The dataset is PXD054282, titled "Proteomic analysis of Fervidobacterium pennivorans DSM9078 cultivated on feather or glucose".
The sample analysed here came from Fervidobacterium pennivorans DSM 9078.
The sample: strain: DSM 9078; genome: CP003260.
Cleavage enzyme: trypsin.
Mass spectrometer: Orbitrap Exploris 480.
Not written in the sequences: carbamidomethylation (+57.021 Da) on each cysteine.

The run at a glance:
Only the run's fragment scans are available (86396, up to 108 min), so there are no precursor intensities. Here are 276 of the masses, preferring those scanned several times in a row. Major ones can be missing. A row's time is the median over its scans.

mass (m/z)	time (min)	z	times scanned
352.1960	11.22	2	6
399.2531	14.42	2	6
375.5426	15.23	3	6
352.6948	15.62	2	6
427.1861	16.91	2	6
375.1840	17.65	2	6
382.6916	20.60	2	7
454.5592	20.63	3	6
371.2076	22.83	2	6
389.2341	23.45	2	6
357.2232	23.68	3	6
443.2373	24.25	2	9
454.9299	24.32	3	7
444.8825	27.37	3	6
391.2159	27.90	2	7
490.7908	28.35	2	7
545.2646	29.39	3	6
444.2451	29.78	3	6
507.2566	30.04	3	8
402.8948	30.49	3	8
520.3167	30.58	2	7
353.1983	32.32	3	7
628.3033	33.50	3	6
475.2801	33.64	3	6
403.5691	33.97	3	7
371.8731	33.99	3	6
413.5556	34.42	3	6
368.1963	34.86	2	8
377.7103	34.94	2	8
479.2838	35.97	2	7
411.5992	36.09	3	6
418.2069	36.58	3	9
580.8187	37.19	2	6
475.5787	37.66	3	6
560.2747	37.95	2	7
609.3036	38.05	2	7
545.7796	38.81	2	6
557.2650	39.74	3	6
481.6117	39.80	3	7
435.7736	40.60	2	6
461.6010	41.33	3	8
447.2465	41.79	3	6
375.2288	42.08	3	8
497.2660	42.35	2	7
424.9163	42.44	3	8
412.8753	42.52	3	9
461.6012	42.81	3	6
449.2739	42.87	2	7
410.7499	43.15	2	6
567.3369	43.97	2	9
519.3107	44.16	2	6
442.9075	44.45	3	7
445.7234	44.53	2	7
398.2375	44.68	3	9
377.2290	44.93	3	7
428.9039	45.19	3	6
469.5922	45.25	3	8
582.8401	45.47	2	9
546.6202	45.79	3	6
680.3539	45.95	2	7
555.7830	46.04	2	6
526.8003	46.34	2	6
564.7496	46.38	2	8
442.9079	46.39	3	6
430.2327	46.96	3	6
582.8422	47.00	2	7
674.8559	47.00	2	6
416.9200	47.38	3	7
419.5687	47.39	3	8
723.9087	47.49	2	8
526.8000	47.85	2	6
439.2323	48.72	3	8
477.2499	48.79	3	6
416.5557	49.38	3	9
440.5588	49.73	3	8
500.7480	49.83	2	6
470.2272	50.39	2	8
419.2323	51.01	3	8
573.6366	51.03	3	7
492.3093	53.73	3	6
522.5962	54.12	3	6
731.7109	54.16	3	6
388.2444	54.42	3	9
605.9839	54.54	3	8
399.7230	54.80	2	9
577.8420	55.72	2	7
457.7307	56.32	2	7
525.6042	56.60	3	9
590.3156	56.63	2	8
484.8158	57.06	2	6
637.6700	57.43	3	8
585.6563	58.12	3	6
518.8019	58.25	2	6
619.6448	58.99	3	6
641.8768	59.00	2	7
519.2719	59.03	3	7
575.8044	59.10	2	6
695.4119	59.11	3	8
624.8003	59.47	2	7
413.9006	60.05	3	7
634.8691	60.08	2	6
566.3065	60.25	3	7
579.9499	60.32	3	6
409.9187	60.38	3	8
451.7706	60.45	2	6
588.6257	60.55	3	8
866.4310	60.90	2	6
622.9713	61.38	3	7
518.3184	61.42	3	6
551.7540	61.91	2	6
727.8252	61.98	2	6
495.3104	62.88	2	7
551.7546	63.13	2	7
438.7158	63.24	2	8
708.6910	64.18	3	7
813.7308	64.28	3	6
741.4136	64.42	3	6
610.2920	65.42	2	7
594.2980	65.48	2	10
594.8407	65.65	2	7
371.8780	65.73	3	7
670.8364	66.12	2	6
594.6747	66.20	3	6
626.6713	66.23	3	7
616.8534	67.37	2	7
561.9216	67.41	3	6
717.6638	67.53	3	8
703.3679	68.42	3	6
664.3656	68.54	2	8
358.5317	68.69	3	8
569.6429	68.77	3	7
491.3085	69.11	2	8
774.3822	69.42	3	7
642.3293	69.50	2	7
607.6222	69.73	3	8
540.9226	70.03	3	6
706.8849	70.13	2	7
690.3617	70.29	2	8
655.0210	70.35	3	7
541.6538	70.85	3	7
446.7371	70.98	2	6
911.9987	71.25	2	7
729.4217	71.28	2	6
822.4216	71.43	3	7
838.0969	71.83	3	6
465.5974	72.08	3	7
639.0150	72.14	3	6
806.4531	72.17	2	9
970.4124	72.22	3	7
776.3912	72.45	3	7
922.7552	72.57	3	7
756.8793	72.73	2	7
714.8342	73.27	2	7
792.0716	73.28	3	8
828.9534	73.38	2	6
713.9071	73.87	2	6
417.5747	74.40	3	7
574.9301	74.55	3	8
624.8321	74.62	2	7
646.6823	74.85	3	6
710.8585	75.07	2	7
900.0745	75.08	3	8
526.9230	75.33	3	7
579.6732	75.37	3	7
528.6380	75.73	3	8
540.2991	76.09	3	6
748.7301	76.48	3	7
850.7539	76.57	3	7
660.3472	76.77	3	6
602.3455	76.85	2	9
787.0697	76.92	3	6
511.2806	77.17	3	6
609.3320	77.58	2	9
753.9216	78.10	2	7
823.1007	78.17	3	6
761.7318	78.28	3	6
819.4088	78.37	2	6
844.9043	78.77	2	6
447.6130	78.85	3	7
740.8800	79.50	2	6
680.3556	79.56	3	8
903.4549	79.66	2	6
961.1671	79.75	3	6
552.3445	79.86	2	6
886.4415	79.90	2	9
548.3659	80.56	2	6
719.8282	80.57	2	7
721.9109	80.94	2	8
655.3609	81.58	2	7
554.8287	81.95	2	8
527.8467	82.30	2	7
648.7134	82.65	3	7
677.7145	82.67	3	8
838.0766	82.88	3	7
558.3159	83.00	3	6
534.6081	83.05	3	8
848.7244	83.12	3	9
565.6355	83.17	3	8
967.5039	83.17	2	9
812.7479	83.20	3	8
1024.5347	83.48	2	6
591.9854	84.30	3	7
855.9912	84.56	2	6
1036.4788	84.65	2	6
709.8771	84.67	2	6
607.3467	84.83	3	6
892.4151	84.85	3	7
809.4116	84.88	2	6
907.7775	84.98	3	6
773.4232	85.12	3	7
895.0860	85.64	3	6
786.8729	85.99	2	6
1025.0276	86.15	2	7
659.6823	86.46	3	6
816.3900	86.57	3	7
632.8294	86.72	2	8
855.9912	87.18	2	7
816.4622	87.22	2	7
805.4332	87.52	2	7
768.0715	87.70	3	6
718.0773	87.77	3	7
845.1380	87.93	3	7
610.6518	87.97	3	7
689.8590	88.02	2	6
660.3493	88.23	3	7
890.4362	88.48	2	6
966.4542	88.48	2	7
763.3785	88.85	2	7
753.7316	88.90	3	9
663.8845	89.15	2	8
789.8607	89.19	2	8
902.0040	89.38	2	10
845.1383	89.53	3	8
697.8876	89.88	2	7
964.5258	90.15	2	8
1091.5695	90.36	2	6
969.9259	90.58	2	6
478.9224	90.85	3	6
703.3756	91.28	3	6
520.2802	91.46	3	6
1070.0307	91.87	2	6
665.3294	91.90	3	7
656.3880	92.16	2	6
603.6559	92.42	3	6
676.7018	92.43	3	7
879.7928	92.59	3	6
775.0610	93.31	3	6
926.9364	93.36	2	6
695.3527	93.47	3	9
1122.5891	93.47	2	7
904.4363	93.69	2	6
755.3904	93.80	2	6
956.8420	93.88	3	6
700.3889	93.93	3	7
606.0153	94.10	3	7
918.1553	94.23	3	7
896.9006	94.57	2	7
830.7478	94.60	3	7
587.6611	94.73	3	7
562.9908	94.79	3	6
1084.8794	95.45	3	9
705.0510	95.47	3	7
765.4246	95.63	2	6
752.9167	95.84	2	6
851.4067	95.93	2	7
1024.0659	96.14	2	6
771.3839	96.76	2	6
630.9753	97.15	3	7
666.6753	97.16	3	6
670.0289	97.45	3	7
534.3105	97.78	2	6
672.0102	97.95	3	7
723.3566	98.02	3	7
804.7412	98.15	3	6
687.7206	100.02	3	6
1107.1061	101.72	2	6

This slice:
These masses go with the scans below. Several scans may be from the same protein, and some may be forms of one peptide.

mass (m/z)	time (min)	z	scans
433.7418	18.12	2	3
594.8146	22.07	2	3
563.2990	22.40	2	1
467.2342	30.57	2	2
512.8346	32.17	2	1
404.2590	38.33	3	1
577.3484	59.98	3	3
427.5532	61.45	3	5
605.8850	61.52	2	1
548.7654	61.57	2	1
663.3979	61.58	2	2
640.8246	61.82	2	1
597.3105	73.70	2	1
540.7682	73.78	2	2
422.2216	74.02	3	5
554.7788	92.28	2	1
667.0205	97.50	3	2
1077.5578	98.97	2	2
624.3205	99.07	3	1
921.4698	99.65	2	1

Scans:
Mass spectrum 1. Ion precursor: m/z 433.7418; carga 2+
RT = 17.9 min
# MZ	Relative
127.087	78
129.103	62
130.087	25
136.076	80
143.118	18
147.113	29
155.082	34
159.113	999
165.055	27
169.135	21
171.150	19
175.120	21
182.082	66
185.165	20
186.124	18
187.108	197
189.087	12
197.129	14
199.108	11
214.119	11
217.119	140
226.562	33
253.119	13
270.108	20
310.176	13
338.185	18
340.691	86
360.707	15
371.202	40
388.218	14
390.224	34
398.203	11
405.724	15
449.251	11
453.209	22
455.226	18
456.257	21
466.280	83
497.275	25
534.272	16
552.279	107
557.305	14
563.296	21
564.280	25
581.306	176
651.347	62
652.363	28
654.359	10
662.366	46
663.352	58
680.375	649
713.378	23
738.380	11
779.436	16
ID: SVVDRYK (confident, 99%)
From: Glycosyltransferase (Ferpe_0502, H9UAU7)
Peak assignments: 159.113 (a2), 680.375 (y5), 187.108 (b2), 581.306 (y4), 340.691 (y5 2+), 466.280 (y3), 136.076 (immonium Y), 129.103 (y1-H2O), 663.352 (y5-NH3), 662.366 (y5-H2O), 371.202 (internal-VDR), 390.224 (y6 2+), 147.113 (y1), 130.087 (y1-NH3), 564.280 (y4-NH3), 563.296 (y4-H2O), 534.272 (internal-VDRY), 779.436 (y6), 557.305 (b5), 310.176 (y2), 449.251 (y3-NH3)

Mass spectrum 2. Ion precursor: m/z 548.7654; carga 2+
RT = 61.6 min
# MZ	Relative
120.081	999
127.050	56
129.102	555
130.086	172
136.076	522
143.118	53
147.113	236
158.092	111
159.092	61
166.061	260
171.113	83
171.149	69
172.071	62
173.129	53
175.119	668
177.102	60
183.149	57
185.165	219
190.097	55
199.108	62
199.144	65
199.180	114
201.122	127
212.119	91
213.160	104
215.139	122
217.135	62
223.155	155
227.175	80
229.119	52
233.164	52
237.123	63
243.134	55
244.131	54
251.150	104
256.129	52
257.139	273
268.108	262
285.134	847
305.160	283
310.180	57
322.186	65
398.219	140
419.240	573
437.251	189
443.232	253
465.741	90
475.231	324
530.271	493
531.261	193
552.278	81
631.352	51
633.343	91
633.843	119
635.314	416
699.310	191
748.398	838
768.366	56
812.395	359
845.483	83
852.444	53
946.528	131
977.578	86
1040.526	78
ID: FHIM[Oxidation]DYVR (confident, 99%)
From: Glycosyltransferase (Ferpe_0502, H9UAU7)
Peak assignments: 120.081 (immonium F), 285.134 (b2), 748.398 (y6-CH4SO), 175.119 (y1), 419.240 (y3-H2O), 136.076 (immonium Y), 635.314 (y5-CH4SO), 812.395 (y6), 475.231 (y7 2+), 257.139 (a2), 443.232 (y7-CH4SO 2+), 699.310 (y5), 437.251 (y3), 398.219 (b3), 158.092 (y1-NH3), 552.278 (y4)

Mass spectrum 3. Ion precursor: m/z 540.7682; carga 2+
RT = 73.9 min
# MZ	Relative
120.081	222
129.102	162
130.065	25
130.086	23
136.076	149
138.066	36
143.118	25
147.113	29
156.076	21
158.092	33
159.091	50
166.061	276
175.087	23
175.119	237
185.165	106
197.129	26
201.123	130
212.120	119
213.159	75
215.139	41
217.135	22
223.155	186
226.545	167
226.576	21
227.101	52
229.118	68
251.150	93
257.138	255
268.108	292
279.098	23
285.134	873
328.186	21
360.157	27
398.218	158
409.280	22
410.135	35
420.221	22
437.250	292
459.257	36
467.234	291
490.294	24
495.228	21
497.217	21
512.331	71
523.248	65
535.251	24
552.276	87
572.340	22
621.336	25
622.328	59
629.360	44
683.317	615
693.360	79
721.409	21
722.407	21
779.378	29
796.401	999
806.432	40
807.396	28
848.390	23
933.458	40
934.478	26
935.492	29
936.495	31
Against scan 2, this peptide measures about 15.99 Da lighter. The peaks in common include that scan's b2, b3, y1, y3 and y4. Moved by the same mass, divided by the ion's charge: scan 2's y5 to 683.317, y6 to 796.401, y7 2+ to 467.234.
ID: FHIMDYVR (confident, 99%)
From: Glycosyltransferase (Ferpe_0502, H9UAU7)
Peak assignments: 796.401 (y6), 285.134 (b2), 683.317 (y5), 437.250 (y3), 467.234 (y7 2+), 257.138 (a2), 175.119 (y1), 120.081 (immonium F), 223.155 (internal-HI-CO), 398.218 (b3), 136.076 (immonium Y), 251.150 (internal-HI), 552.276 (y4), 933.458 (y7), 410.135 (internal-MDY), 158.092 (y1-NH3), 779.378 (y6-NH3), 360.157 (internal-IMD), 535.251 (y4-NH3), 279.098 (internal-DY), 420.221 (y3-NH3), 497.217 (internal-HIMD)

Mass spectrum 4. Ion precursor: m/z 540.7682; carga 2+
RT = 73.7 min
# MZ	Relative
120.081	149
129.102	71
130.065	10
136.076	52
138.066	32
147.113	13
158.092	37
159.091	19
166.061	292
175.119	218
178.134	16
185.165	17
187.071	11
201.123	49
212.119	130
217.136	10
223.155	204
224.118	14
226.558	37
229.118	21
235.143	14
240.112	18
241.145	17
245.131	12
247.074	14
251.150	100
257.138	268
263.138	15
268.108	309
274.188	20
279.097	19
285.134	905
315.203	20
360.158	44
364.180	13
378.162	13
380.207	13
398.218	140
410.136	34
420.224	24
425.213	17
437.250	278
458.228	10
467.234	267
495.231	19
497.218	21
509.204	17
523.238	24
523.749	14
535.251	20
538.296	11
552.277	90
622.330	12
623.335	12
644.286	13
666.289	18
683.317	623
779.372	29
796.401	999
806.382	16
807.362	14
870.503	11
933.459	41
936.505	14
Same precursor as scan 3 and at about the same time. The peaks in common include that scan's b3, y1, y3, y4, y5, y6, y7 and y7 2+.
ID: FHIMDYVR (confident, 99%)
From: Glycosyltransferase (Ferpe_0502, H9UAU7)
Peak assignments: 796.401 (y6), 285.134 (b2), 683.317 (y5), 437.250 (y3), 257.138 (a2), 467.234 (y7 2+), 175.119 (y1), 223.155 (internal-HI-CO), 120.081 (immonium F), 398.218 (b3), 251.150 (internal-HI), 552.277 (y4), 136.076 (immonium Y), 360.158 (internal-IMD), 933.459 (y7), 158.092 (y1-NH3), 410.136 (internal-MDY), 779.372 (y6-NH3), 420.224 (y3-NH3), 497.218 (internal-HIMD), 274.188 (y2), 535.251 (y4-NH3), 279.097 (internal-DY), 666.289 (y5-NH3), 509.204 (internal-MDYV), 263.138 (internal-YV), 235.143 (internal-YV-CO), 247.074 (internal-MD), 644.286 (b5), 380.207 (b3-H2O), 245.131 (internal-IM), 217.136 (internal-IM-CO), 458.228 (y7-H2O 2+)

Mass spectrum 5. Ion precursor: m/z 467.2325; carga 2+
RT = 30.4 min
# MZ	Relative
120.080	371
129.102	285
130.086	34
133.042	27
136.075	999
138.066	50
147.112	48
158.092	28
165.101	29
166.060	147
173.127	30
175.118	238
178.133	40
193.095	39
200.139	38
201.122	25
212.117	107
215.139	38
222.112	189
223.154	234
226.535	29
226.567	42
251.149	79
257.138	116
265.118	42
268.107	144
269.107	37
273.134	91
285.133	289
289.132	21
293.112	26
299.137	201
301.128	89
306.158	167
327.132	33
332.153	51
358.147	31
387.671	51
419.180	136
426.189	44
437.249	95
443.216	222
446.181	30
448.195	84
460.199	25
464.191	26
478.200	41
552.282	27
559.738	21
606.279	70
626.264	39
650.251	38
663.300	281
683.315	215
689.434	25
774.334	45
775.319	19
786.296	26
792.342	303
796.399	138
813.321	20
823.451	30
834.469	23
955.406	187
Against scan 3, the neutral mass is about 147.07 Da lighter. Recurring here: scan 3's y1, y3, y5 and y6. Moved by the same mass: scan 3's b3 to 251.149 (b2 here).
ID: HIMDYVR (fairly confident, 85%)
From: Glycosyltransferase (Ferpe_0502, H9UAU7)
Peak assignments: 136.075 (immonium Y), 175.118 (y1), 223.154 (a2), 683.315 (y5), 796.399 (y6), 437.249 (y3), 251.149 (b2), 158.092 (y1-NH3)

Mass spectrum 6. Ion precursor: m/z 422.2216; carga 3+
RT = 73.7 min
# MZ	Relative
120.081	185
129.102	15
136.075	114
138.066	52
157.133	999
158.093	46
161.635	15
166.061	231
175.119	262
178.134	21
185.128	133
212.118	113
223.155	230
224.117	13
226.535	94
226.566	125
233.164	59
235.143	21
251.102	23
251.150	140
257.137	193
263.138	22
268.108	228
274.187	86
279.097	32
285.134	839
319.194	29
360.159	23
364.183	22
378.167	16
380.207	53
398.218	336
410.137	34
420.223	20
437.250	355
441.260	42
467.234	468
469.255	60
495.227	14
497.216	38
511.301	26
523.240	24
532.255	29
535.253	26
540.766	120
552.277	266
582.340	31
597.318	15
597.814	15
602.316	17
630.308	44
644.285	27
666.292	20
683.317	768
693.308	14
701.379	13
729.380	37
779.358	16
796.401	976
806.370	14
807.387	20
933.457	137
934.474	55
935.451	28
Relative to scan 3, this peptide measures about 184.12 Da heavier. Shared peaks include that scan's y1, y3, y4, y5, y6, y7 and y7 2+. Shifted by that mass: scan 3's b2 to 469.255 (b4 here), b3 to 582.340 (b5 here).
ID: ALFHIMDYVR (confident, 99%)
From: Glycosyltransferase (Ferpe_0502, H9UAU7)
Peak assignments: 157.133 (a2), 796.401 (y6), 285.134 (internal-FH), 683.317 (y5), 467.234 (y7 2+), 437.250 (y3), 398.218 (internal-LFH), 552.277 (y4), 175.119 (y1), 223.155 (internal-HI-CO), 257.137 (internal-FH-CO), 120.081 (immonium F), 251.150 (internal-HI), 933.457 (y7), 185.128 (b2), 540.766 (y8 2+), 136.075 (immonium Y), 274.187 (y2), 469.255 (b4), 158.093 (y1-NH3), 441.260 (a4), 497.216 (internal-HIMD), 410.137 (internal-MDY), 279.097 (internal-DY), 582.340 (b5), 532.255 (y8-NH3 2+), 535.253 (y4-NH3), 511.301 (internal-LFHI), 251.102 (internal-DY-CO), 360.159 (internal-IMD), 263.138 (internal-YV), 235.143 (internal-YV-CO), 666.292 (y5-NH3), 420.223 (y3-NH3), 378.167 (internal-DYV)

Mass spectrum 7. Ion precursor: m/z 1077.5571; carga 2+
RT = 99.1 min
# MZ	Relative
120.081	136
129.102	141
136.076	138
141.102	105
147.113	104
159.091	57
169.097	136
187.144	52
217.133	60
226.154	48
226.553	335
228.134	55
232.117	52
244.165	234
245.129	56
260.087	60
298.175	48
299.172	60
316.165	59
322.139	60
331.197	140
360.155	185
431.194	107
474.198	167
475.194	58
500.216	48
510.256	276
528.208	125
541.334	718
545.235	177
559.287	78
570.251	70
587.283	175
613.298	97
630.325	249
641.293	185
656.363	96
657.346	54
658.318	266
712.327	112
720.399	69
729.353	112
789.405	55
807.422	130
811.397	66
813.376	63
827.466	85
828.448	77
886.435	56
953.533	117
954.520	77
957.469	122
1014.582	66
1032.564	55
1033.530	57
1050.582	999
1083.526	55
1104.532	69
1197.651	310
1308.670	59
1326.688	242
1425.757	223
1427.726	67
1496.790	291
ID: APFDNIAVEFPPSIDPLSPK (confident, 99%)
From: Glycosyltransferase (Ferpe_0502, H9UAU7)
Peak assignments: 1050.582 (y10), 541.334 (y5), 1197.651 (y11), 1496.790 (y14), 510.256 (internal-PPSID), 658.318 (b6), 630.325 (a6), 1326.688 (y12), 244.165 (y2), 1425.757 (y13), 360.155 (internal-PFD), 641.293 (b6-NH3), 545.235 (b5), 587.283 (internal-PFDNI), 474.198 (internal-PFDN), 129.102 (y1-H2O), 331.197 (y3), 120.081 (immonium F), 169.097 (b2), 528.208 (b5-NH3), 957.469 (b9), 953.533 (y9), 712.327 (b7-NH3), 729.353 (b7), 431.194 (b4), 141.102 (a2), 147.113 (y1), 656.363 (y6), 1104.532 (b10), 811.397 (b8-NH3), 299.172 (internal-NIA), 217.133 (internal-PF-CO), 316.165 (b3), 1308.670 (y12-H2O), 1033.530 (y19-NH3 2+), 245.129 (internal-PF), 228.134 (internal-NI), 1032.564 (y10-H2O), 298.175 (internal-PSI), 226.154 (y2-H2O)

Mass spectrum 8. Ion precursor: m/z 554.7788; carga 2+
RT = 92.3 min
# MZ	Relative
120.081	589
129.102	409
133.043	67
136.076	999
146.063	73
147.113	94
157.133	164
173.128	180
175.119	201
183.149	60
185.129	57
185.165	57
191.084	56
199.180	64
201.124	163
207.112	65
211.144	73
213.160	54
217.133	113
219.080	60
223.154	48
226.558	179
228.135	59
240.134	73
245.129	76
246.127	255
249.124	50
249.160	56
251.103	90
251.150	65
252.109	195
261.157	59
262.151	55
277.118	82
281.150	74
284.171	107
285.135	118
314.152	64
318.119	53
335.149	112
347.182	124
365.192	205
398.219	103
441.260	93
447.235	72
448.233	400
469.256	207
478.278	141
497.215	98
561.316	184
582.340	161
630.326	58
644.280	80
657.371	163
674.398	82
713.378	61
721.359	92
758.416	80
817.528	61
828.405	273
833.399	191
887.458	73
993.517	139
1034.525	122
Relative to scan 6, this peptide measures about 156.10 Da lighter. The peaks in common include scan 6's b2, b4 and b5. Moved by the same mass: that scan's y3 to 281.150 (y2 here).
ID: ALFHIMDYV (leaning, 70%)
From: Glycosyltransferase (Ferpe_0502, H9UAU7), if the peptide is right
Peak assignments: 136.076 (immonium Y), 120.081 (immonium F), 828.405 (b7), 469.256 (b4), 157.133 (a2), 582.340 (b5), 398.219 (internal-LFH), 497.215 (internal-HIMD), 441.260 (a4), 281.150 (y2), 713.378 (b6), 185.129 (b2)

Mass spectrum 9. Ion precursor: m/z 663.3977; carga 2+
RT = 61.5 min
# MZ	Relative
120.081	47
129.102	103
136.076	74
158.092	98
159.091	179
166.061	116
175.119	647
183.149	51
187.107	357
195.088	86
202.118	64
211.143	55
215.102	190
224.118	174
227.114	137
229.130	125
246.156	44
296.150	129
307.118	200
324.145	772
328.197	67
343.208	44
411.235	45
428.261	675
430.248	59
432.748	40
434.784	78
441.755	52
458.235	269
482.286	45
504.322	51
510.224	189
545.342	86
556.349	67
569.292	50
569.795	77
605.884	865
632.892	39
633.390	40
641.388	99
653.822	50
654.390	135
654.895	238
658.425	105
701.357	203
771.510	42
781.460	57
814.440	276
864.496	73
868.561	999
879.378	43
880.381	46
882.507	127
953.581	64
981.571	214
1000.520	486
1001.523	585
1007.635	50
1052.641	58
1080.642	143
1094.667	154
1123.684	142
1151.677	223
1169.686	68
ID: DVSRPIITVVAR (tentative, 50%) / DVSRPLITVVAR (tentative, 50%)
The sequence fits with Ile and with Leu.
From: Glycosyltransferase (Ferpe_0502, H9UAU7)
Peak assignments (first sequence): 868.561 (y8), 605.884 (y11 2+), 175.119 (y1), 187.107 (a2), 458.235 (b4), 1151.677 (b11), 981.571 (b9), 215.102 (b2), 1094.667 (y10-NH3), 1080.642 (b10), 1123.684 (a11), 654.390 (prec-H2O 2+), 882.507 (b8), 229.130 (y2-NH3), 658.425 (y6), 158.092 (y1-NH3), 545.342 (y5), 434.784 (y8 2+), 864.496 (b8-H2O), 328.197 (y3-NH3), 556.349 (y10 2+), 953.581 (a9), 1052.641 (a10), 781.460 (b7), 211.143 (internal-PI), 441.755 (b8 2+), 183.149 (internal-PI-CO), 504.322 (y9-NH3 2+), 1007.635 (y9-NH3), 482.286 (b9-H2O 2+), 246.156 (y2), 343.208 (internal-VSR), 771.510 (y7), 432.748 (b8-H2O 2+)

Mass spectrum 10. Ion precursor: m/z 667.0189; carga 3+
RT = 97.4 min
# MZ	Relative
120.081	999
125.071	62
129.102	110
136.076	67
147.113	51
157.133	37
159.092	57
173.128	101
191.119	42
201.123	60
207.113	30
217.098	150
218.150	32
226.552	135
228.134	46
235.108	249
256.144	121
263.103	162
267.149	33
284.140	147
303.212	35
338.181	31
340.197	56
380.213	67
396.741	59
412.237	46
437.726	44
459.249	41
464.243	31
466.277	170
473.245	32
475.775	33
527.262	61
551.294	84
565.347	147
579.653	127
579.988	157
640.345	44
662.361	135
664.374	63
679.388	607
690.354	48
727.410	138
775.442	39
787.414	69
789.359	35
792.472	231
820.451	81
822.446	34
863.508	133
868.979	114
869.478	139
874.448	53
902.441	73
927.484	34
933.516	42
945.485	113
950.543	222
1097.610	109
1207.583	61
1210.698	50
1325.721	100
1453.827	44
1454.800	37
ID: FDPWKDLFSAINVYRK (confident, 99%)
From: Glycosyltransferase (Ferpe_0502, H9UAU7)
Peak assignments: 120.081 (immonium F), 679.388 (y5), 235.108 (a2), 792.472 (y6), 950.543 (y8), 466.277 (y3), 263.103 (b2), 579.988 (y14 3+ 13C), 284.140 (internal-PW), 565.347 (y4), 869.478 (y14 2+ 13C), 727.410 (y12 2+), 662.361 (y5-NH3), 863.508 (y7), 579.653 (y14 3+), 256.144 (internal-PW-CO), 868.979 (y14 2+), 129.102 (y1-H2O), 1097.610 (y9), 1325.721 (y11), 820.451 (y13 2+), 902.441 (b7), 787.414 (internal-PWKDLF), 136.076 (immonium Y), 1207.583 (b10), 527.262 (internal-DPWK), 396.741 (y6 2+), 159.092 (immonium W), 340.197 (y5 2+), 874.448 (a7), 147.113 (y1), 1210.698 (y10), 228.134 (internal-IN), 412.237 (internal-PWK), 1453.827 (y12), 640.345 (internal-PWKDL), 933.516 (y8-NH3), 775.442 (y6-NH3), 303.212 (y2), 789.359 (b6), 475.775 (y8 2+)

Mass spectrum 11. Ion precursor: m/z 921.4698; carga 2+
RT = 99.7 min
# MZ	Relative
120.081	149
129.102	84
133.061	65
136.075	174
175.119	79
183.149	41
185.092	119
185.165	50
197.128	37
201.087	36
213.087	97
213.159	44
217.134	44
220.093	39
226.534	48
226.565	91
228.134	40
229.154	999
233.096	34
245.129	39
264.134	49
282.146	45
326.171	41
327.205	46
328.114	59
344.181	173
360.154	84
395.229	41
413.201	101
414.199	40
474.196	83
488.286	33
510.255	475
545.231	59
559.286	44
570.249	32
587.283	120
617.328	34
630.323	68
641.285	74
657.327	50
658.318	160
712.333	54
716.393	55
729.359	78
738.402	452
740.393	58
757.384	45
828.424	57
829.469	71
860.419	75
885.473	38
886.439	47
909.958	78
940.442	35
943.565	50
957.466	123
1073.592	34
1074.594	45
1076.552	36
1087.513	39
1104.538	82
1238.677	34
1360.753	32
Compared with scan 7, the neutral mass is about 312.17 Da lighter. Recurring here: scan 7's b5, b6, b7, b9 and b10. Moved by the same mass: scan 7's y5 to 229.154 (y2 here), y6 to 344.181 (y3 here), y10 to 738.402 (y7 here), y11 to 885.473 (y8 here).
ID: APFDNIAVEFPPSIDPL (confident, 99%)
From: Glycosyltransferase (Ferpe_0502, H9UAU7)
Peak assignments: 229.154 (y2), 510.255 (internal-PPSID), 738.402 (y7), 344.181 (y3), 658.318 (b6), 120.081 (immonium F), 957.466 (b9), 587.283 (internal-PFDNI), 185.092 (internal-PS), 413.201 (internal-PSID), 213.087 (internal-DP), 360.154 (internal-PFD), 474.196 (internal-PFDN), 1104.538 (b10), 729.359 (b7), 630.323 (a6), 545.231 (b5), 828.424 (b8), 712.333 (b7-NH3), 264.134 (internal-PPS-H2O), 282.146 (internal-PPS), 217.134 (internal-PF-CO), 395.229 (internal-PPSI), 326.171 (y3-H2O), 414.199 (internal-DNIA), 228.134 (internal-NI), 1087.513 (b10-NH3), 245.129 (internal-PF), 885.473 (y8), 940.442 (b9-NH3)

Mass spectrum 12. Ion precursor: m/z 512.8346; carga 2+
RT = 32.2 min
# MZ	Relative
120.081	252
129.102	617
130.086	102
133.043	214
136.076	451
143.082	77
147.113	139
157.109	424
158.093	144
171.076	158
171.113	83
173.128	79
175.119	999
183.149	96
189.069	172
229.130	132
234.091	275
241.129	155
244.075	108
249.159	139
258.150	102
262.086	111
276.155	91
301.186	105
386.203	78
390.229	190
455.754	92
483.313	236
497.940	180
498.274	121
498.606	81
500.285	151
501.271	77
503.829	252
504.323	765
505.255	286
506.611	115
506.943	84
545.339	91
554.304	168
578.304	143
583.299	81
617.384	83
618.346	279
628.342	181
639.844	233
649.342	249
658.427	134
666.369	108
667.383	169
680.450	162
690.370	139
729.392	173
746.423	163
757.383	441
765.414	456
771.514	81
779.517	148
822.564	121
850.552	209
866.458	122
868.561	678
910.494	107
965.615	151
ID: RPIITVVAR (tentative, 50%) / RPLITVVAR (tentative, 50%)
The sequence fits with Ile and with Leu.
From: Glycosyltransferase (Ferpe_0502, H9UAU7)
Peak assignments (first sequence): 175.119 (y1), 504.323 (prec-NH3 2+), 868.561 (y8), 157.109 (y1-H2O), 503.829 (prec-H2O 2+), 850.552 (b8), 680.450 (b6), 779.517 (b7), 158.093 (y1-NH3), 658.427 (y6), 229.130 (y2-NH3), 822.564 (a8), 545.339 (y5), 771.514 (y7)

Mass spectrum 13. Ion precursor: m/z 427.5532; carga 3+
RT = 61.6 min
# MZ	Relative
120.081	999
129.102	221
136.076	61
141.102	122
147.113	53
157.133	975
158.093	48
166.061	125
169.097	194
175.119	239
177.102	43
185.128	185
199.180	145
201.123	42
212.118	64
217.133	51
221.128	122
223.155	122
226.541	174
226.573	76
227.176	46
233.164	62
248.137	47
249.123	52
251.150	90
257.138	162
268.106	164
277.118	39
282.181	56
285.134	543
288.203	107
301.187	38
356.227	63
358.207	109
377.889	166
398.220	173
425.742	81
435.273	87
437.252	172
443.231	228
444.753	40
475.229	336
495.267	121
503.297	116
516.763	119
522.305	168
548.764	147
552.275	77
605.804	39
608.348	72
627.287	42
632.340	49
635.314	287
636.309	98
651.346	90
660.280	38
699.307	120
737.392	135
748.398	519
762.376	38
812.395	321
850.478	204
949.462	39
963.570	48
Relative to scan 6, the neutral mass is about 15.99 Da heavier. Recurring here: scan 6's b2, y1, y3 and y4. Shifted by that mass, divided by the ion's charge: that scan's y5 to 699.307, y6 to 812.395, y7 to 949.462, y7 2+ to 475.229, y8 2+ to 548.764.
ID: ALFHIM[Oxidation]DYVR (confident, 99%)
From: Glycosyltransferase (Ferpe_0502, H9UAU7)
Peak assignments: 120.081 (immonium F), 157.133 (a2), 748.398 (y6-CH4SO), 475.229 (y7 2+), 812.395 (y6), 635.314 (y5-CH4SO), 175.119 (y1), 443.231 (y7-CH4SO 2+), 185.128 (b2), 398.220 (internal-LFH), 437.252 (y3), 548.764 (y8 2+), 699.307 (y5), 516.763 (y8-CH4SO 2+), 552.275 (y4), 136.076 (immonium Y), 158.093 (y1-NH3), 949.462 (y7)
Another precursor seems to contribute: FPAILEIHGGPK (3+), giving 147.113 (y1), 301.187 (y3), 358.207 (y4), 495.267 (y5), 608.348 (y6), 737.392 (y7), 850.478 (y8)

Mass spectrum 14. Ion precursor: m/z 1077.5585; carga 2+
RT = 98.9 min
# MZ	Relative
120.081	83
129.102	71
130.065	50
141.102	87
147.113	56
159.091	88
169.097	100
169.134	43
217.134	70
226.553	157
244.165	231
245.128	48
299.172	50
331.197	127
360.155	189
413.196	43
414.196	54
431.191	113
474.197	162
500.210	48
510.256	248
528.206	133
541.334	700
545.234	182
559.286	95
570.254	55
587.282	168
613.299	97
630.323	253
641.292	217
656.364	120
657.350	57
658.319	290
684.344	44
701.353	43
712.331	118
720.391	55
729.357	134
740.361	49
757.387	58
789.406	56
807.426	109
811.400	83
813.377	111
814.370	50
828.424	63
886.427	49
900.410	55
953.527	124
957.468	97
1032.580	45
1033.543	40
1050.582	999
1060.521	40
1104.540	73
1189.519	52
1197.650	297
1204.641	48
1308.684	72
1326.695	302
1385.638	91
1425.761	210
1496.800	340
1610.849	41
The same precursor as scan 7 and at about the same time. Recurring here: that scan's y5, y6, y9, y10, y11, y12, y13 and y14.
ID: APFDNIAVEFPPSIDPLSPK (confident, 99%)
From: Glycosyltransferase (Ferpe_0502, H9UAU7)
Peak assignments: 1050.582 (y10), 541.334 (y5), 1496.800 (y14), 1326.695 (y12), 1197.650 (y11), 658.319 (b6), 630.323 (a6), 510.256 (internal-PPSID), 244.165 (y2), 641.292 (b6-NH3), 1425.761 (y13), 360.155 (internal-PFD), 545.234 (b5), 587.282 (internal-PFDNI), 474.197 (internal-PFDN), 729.357 (b7), 528.206 (b5-NH3), 331.197 (y3), 953.527 (y9), 656.364 (y6), 712.331 (b7-NH3), 431.191 (b4), 169.097 (b2), 957.468 (b9), 141.102 (a2), 811.400 (b8-NH3), 120.081 (immonium F), 1104.540 (b10), 1308.684 (y12-H2O), 129.102 (y1-H2O), 217.134 (internal-PF-CO), 828.424 (b8), 147.113 (y1), 414.196 (internal-DNIA), 299.172 (internal-NIA), 245.128 (internal-PF), 1032.580 (y10-H2O)
Another precursor seems to contribute: KMIDTLFNGLAIEQWSPVSMASPYYNEK (3+), giving 813.377 (y6), 900.410 (y7), 1189.519 (y10), 1204.641 (b11), 1385.638 (y12)

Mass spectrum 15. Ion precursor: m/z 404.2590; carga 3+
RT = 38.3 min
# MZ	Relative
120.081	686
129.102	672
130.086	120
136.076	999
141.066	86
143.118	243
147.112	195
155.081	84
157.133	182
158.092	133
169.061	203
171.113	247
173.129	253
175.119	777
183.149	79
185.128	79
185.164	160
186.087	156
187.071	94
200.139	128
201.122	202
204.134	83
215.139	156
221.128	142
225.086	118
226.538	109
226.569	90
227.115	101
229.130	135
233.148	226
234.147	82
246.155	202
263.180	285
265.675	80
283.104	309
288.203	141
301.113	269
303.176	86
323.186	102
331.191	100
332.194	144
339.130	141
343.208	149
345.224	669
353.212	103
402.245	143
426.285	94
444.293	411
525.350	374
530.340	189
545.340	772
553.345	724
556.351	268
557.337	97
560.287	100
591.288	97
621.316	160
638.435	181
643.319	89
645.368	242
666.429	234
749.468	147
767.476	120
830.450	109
ID: VSRPIITVVAR (tentative, 50%) / VSRPLITVVAR (tentative, 50%)
The sequence fits with Ile and with Leu.
From: Glycosyltransferase (Ferpe_0502, H9UAU7)
Peak assignments (first sequence): 175.119 (y1), 545.340 (y5), 553.345 (b5), 345.224 (y3), 444.293 (y4), 525.350 (a5), 556.351 (y10 2+), 666.429 (b6), 246.155 (y2), 638.435 (a6), 343.208 (b3), 749.468 (b7-H2O), 229.130 (y2-NH3), 158.092 (y1-NH3), 767.476 (b7), 426.285 (y4-H2O)

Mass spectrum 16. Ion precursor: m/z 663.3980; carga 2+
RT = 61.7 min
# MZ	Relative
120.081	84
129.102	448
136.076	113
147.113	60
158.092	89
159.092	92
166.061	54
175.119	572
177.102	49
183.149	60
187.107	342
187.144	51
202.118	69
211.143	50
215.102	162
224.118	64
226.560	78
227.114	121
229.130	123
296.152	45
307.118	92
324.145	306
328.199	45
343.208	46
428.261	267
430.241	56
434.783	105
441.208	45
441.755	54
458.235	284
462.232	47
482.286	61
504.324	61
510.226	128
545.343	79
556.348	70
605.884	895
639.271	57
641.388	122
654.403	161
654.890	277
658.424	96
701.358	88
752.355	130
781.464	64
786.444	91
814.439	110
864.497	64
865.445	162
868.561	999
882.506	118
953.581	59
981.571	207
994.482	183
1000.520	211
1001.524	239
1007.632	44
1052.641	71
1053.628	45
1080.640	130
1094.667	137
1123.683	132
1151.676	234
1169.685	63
ID: DVSRPIITVVAR (tentative, 50%) / DVSRPLITVVAR (tentative, 50%)
The sequence fits with Ile and with Leu.
From: Glycosyltransferase (Ferpe_0502, H9UAU7)
Peak assignments (first sequence): 868.561 (y8), 605.884 (y11 2+), 175.119 (y1), 187.107 (a2), 458.235 (b4), 654.890 (prec-NH3 2+), 1151.676 (b11), 981.571 (b9), 215.102 (b2), 1094.667 (y10-NH3), 1123.683 (a11), 1080.640 (b10), 229.130 (y2-NH3), 882.506 (b8), 434.783 (y8 2+), 658.424 (y6), 158.092 (y1-NH3), 545.343 (y5), 1052.641 (a10), 556.348 (y10 2+), 864.497 (b8-H2O), 482.286 (b9-H2O 2+), 504.324 (y9-NH3 2+), 183.149 (internal-PI-CO), 953.581 (a9), 430.241 (a4), 441.755 (b8 2+), 211.143 (internal-PI), 343.208 (internal-VSR), 328.199 (y3-NH3), 441.208 (b4-NH3), 1007.632 (y9-NH3)

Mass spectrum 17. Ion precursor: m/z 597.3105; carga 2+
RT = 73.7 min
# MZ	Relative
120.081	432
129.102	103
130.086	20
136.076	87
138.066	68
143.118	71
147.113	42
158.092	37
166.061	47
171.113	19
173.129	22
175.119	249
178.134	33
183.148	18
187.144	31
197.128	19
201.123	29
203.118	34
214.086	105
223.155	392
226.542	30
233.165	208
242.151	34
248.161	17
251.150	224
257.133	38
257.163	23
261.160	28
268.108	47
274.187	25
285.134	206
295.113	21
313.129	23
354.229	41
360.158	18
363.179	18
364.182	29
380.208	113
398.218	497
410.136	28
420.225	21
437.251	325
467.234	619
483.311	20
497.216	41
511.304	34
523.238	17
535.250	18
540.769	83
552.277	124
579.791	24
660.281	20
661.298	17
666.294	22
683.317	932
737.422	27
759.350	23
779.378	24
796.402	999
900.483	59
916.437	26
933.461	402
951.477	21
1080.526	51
Compared with scan 6, the neutral mass is about 71.04 Da lighter. Shared peaks include scan 6's y2, y3, y4, y5, y6, y7, y7 2+ and y8 2+. Moved by the same mass: that scan's b4 to 398.218 (b3 here), b5 to 511.304 (b4 here).
ID: LFHIMDYVR (confident, 99%)
From: Glycosyltransferase (Ferpe_0502, H9UAU7)
Peak assignments: 796.402 (y6), 683.317 (y5), 467.234 (y7 2+), 398.218 (b3), 120.081 (immonium F), 933.461 (y7), 223.155 (internal-HI-CO), 437.251 (y3), 175.119 (y1), 251.150 (internal-HI), 233.165 (a2), 285.134 (internal-FH), 552.277 (y4), 380.208 (b3-H2O), 136.076 (immonium Y), 540.769 (y8 2+), 1080.526 (y8), 497.216 (internal-HIMD), 158.092 (y1-NH3), 511.304 (b4), 261.160 (b2), 410.136 (internal-MDY), 916.437 (y7-NH3), 274.187 (y2), 779.378 (y6-NH3), 257.163 (y2-NH3), 666.294 (y5-NH3), 420.225 (y3-NH3), 483.311 (a4), 360.158 (internal-IMD), 535.250 (y4-NH3)

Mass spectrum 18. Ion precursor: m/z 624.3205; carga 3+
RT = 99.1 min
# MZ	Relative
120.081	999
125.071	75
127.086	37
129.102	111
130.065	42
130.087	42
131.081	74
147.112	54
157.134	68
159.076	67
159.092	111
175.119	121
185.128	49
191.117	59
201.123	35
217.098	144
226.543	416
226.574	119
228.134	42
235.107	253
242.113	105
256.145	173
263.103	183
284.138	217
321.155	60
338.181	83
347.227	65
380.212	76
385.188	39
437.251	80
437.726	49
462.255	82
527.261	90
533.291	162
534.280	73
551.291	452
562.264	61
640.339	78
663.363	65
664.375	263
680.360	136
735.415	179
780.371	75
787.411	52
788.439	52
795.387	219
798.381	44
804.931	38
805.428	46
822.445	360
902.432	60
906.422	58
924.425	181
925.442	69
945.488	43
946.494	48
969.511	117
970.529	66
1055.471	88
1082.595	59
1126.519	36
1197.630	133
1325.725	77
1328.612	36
Relative to scan 10, the neutral mass is about 128.10 Da lighter. Recurring here: that scan's b2 and b7. Shifted by that mass: scan 10's y2 to 175.119 (y1 here), y3 to 338.181 (y2 here), y4 to 437.251 (y3 here), y5 to 551.291 (y4 here), y6 to 664.375 (y5 here).
ID: FDPWKDLFSAINVYR (confident, 99%)
From: Glycosyltransferase (Ferpe_0502, H9UAU7)
Peak assignments: 120.081 (immonium F), 551.291 (y4), 822.445 (y7), 664.375 (y5), 235.107 (a2), 284.138 (internal-PW), 263.103 (b2), 735.415 (y6), 256.145 (internal-PW-CO), 533.291 (y9-NH3 2+), 1197.630 (y10), 175.119 (y1), 969.511 (y8), 159.092 (immonium W), 527.261 (internal-DPWK), 338.181 (y2), 437.251 (y3), 1325.725 (y11), 131.081 (internal-SA-CO), 157.134 (internal-AI-CO), 159.076 (internal-SA), 663.363 (y11 2+), 321.155 (y2-NH3), 902.432 (b7), 1082.595 (y9), 787.411 (internal-PWKDLF), 185.128 (internal-AI), 805.428 (y7-NH3), 228.134 (internal-IN), 804.931 (y13 2+)

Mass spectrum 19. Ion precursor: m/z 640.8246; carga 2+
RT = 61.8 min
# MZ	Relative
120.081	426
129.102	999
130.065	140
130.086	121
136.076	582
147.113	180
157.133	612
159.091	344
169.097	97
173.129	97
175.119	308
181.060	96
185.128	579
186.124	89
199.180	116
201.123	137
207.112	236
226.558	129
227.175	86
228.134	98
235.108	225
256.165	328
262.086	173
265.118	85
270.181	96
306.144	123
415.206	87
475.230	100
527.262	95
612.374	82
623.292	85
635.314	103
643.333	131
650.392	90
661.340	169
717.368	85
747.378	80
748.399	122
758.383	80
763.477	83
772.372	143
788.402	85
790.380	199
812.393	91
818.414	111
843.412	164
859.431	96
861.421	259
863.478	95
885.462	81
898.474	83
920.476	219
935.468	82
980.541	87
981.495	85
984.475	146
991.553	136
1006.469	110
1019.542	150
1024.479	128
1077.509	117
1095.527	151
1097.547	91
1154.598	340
The same neutral mass as scan 13, in a different charge state and at about the same time. Recurring here: that scan's b2, y1, y6 and y7 2+.
ID: ALFHIM[Oxidation]DYVR (fairly confident, 90%)
From: Glycosyltransferase (Ferpe_0502, H9UAU7)
Peak assignments: 157.133 (a2), 136.076 (immonium Y), 185.128 (b2), 120.081 (immonium F), 175.119 (y1), 748.399 (y6-CH4SO), 635.314 (y5-CH4SO), 475.230 (y7 2+), 812.393 (y6), 885.462 (y7-CH4SO)

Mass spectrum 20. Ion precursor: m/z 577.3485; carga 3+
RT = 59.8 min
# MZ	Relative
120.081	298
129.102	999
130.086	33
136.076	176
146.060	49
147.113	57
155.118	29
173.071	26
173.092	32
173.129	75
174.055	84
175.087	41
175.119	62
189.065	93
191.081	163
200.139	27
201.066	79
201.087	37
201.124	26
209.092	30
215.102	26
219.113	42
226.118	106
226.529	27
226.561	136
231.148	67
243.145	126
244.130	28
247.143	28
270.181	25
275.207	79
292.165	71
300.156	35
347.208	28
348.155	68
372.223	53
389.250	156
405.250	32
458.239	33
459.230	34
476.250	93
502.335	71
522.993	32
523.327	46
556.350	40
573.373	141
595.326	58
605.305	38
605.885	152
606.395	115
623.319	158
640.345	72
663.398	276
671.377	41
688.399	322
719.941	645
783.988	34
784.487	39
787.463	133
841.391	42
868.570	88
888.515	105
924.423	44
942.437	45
ID: YKIDVSRPIITVVAR (tentative, 50%) / YKIDVSRPLITVVAR (tentative, 50%)
The sequence fits with Ile and with Leu.
From: Glycosyltransferase (Ferpe_0502, H9UAU7)
Peak assignments (first sequence): 719.941 (y13 2+), 663.398 (y12 2+), 136.076 (immonium Y), 605.885 (y11 2+), 292.165 (b2), 175.119 (y1), 523.327 (y14 3+ 13C), 556.350 (y10 2+), 784.487 (y14 2+ 13C), 783.988 (y14 2+), 405.250 (b3), 522.993 (y14 3+), 270.181 (internal-VVA)

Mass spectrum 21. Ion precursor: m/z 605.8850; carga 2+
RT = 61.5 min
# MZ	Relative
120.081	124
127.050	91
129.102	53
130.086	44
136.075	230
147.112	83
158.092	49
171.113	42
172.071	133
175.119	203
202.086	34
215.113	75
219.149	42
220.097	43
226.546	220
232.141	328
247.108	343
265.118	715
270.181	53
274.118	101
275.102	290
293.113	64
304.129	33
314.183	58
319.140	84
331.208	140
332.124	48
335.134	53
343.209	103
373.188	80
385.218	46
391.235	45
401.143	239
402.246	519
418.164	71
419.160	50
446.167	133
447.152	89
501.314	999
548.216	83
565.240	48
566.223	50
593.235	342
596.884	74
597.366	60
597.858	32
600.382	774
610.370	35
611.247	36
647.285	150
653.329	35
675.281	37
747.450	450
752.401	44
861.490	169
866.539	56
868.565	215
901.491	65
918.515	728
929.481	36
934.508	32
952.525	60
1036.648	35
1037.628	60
ID: none found

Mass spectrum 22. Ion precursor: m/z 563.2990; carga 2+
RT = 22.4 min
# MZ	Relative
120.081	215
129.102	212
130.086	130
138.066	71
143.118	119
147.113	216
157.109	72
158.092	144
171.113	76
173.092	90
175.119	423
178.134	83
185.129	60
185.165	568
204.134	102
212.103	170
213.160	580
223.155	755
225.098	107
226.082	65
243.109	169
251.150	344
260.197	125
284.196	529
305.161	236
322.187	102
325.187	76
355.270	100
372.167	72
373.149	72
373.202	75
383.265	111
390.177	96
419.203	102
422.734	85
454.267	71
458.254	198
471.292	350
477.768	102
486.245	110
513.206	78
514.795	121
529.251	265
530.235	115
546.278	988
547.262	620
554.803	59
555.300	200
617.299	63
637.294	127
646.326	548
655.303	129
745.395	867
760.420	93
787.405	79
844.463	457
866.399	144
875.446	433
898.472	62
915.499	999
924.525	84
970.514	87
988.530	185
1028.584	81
ID: HIDTSTPNLK (confident, 99%)
From: Glycosyltransferase (Ferpe_0502, H9UAU7)
Peak assignments: 223.155 (a2), 875.446 (y8), 471.292 (y4), 251.150 (b2), 147.113 (y1), 129.102 (y1-H2O), 988.530 (y9), 866.399 (b8), 130.086 (y1-NH3), 655.303 (b6), 637.294 (b6-H2O), 260.197 (y2), 760.420 (y7), 970.514 (y9-H2O), 325.187 (internal-PNL), 454.267 (y4-NH3)

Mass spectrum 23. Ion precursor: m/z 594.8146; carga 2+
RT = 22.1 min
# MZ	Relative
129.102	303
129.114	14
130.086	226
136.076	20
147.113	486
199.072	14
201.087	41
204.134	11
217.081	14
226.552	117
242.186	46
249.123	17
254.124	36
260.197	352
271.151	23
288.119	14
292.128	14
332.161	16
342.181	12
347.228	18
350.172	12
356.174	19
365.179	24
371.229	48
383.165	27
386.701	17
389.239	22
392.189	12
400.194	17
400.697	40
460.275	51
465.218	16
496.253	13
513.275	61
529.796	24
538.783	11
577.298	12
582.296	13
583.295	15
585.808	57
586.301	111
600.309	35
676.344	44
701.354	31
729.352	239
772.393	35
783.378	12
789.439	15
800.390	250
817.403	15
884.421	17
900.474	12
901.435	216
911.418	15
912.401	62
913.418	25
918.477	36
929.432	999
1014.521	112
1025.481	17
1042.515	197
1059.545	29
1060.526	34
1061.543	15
ID: NREISEAELK (tentative, 50%) / NRELSEAELK (tentative, 50%)
The sequence fits with Ile and with Leu.
From: Glycosyltransferase (Ferpe_0502, H9UAU7)
Peak assignments (first sequence): 929.432 (b8), 147.113 (y1), 260.197 (y2), 129.102 (y1-H2O), 800.390 (b7), 729.352 (b6), 130.086 (y1-NH3), 901.435 (a8), 1042.515 (b9), 1014.521 (a9), 586.301 (prec-NH3 2+), 912.401 (b8-NH3), 513.275 (b4), 585.808 (prec-H2O 2+), 460.275 (y4), 371.229 (y3-H2O), 242.186 (y2-H2O), 676.344 (y6), 201.087 (internal-EA), 400.697 (b7 2+), 918.477 (y8), 254.124 (b2-NH3), 600.309 (b5), 772.393 (a7), 701.354 (a6), 383.165 (b3-NH3), 365.179 (b6 2+), 271.151 (b2), 389.239 (y3), 356.174 (b6-H2O 2+), 1025.481 (b9-NH3), 400.194 (b3), 465.218 (b8 2+), 911.418 (b8-H2O), 789.439 (y7), 129.114 (immonium R), 217.081 (internal-SE), 288.119 (internal-SEA), 199.072 (internal-SE-H2O), 496.253 (b4-NH3), 582.296 (b5-H2O), 392.189 (b7-NH3 2+), 900.474 (y8-H2O)

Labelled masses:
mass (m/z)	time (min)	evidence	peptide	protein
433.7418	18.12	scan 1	SVVDRYK	Glycosyltransferase (H9UAU7)
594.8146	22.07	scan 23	NREISEAELK (I or L uncertain)	Glycosyltransferase (H9UAU7)
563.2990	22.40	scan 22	HIDTSTPNLK	Glycosyltransferase (H9UAU7)
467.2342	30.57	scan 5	HIMDYVR	Glycosyltransferase (H9UAU7)
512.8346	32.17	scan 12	RPIITVVAR (I or L uncertain)	Glycosyltransferase (H9UAU7)
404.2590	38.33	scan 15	VSRPIITVVAR (I or L uncertain)	Glycosyltransferase (H9UAU7)
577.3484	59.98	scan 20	YKIDVSRPIITVVAR (I or L uncertain)	Glycosyltransferase (H9UAU7)
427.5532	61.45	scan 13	ALFHIM[Oxidation]DYVR	Glycosyltransferase (H9UAU7)
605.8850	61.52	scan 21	unassigned	-
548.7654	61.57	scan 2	FHIM[Oxidation]DYVR	Glycosyltransferase (H9UAU7)
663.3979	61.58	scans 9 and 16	DVSRPIITVVAR (I or L uncertain)	Glycosyltransferase (H9UAU7)
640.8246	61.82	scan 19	ALFHIM[Oxidation]DYVR	Glycosyltransferase (H9UAU7)
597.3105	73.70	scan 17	LFHIMDYVR	Glycosyltransferase (H9UAU7)
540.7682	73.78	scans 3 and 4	FHIMDYVR	Glycosyltransferase (H9UAU7)
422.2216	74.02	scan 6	ALFHIMDYVR	Glycosyltransferase (H9UAU7)
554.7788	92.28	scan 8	ALFHIMDYV (uncertain)	Glycosyltransferase (H9UAU7), if the peptide is right
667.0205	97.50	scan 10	FDPWKDLFSAINVYRK	Glycosyltransferase (H9UAU7)
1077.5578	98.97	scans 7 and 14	APFDNIAVEFPPSIDPLSPK	Glycosyltransferase (H9UAU7)
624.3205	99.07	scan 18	FDPWKDLFSAINVYR	Glycosyltransferase (H9UAU7)
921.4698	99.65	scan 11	APFDNIAVEFPPSIDPL	Glycosyltransferase (H9UAU7)

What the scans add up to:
- Scans 1, 2, 3, 4, 5, 6, 7, 9, 10, 11, 12, 13, 14, 15, 16, 17, 18, 19, 20, 22 and 23: 15 peptides of Glycosyltransferase (Ferpe_0502, H9UAU7). These scans cover residues 147-156 and 171-246 of its 406 residues. Scan 8 may belong here too.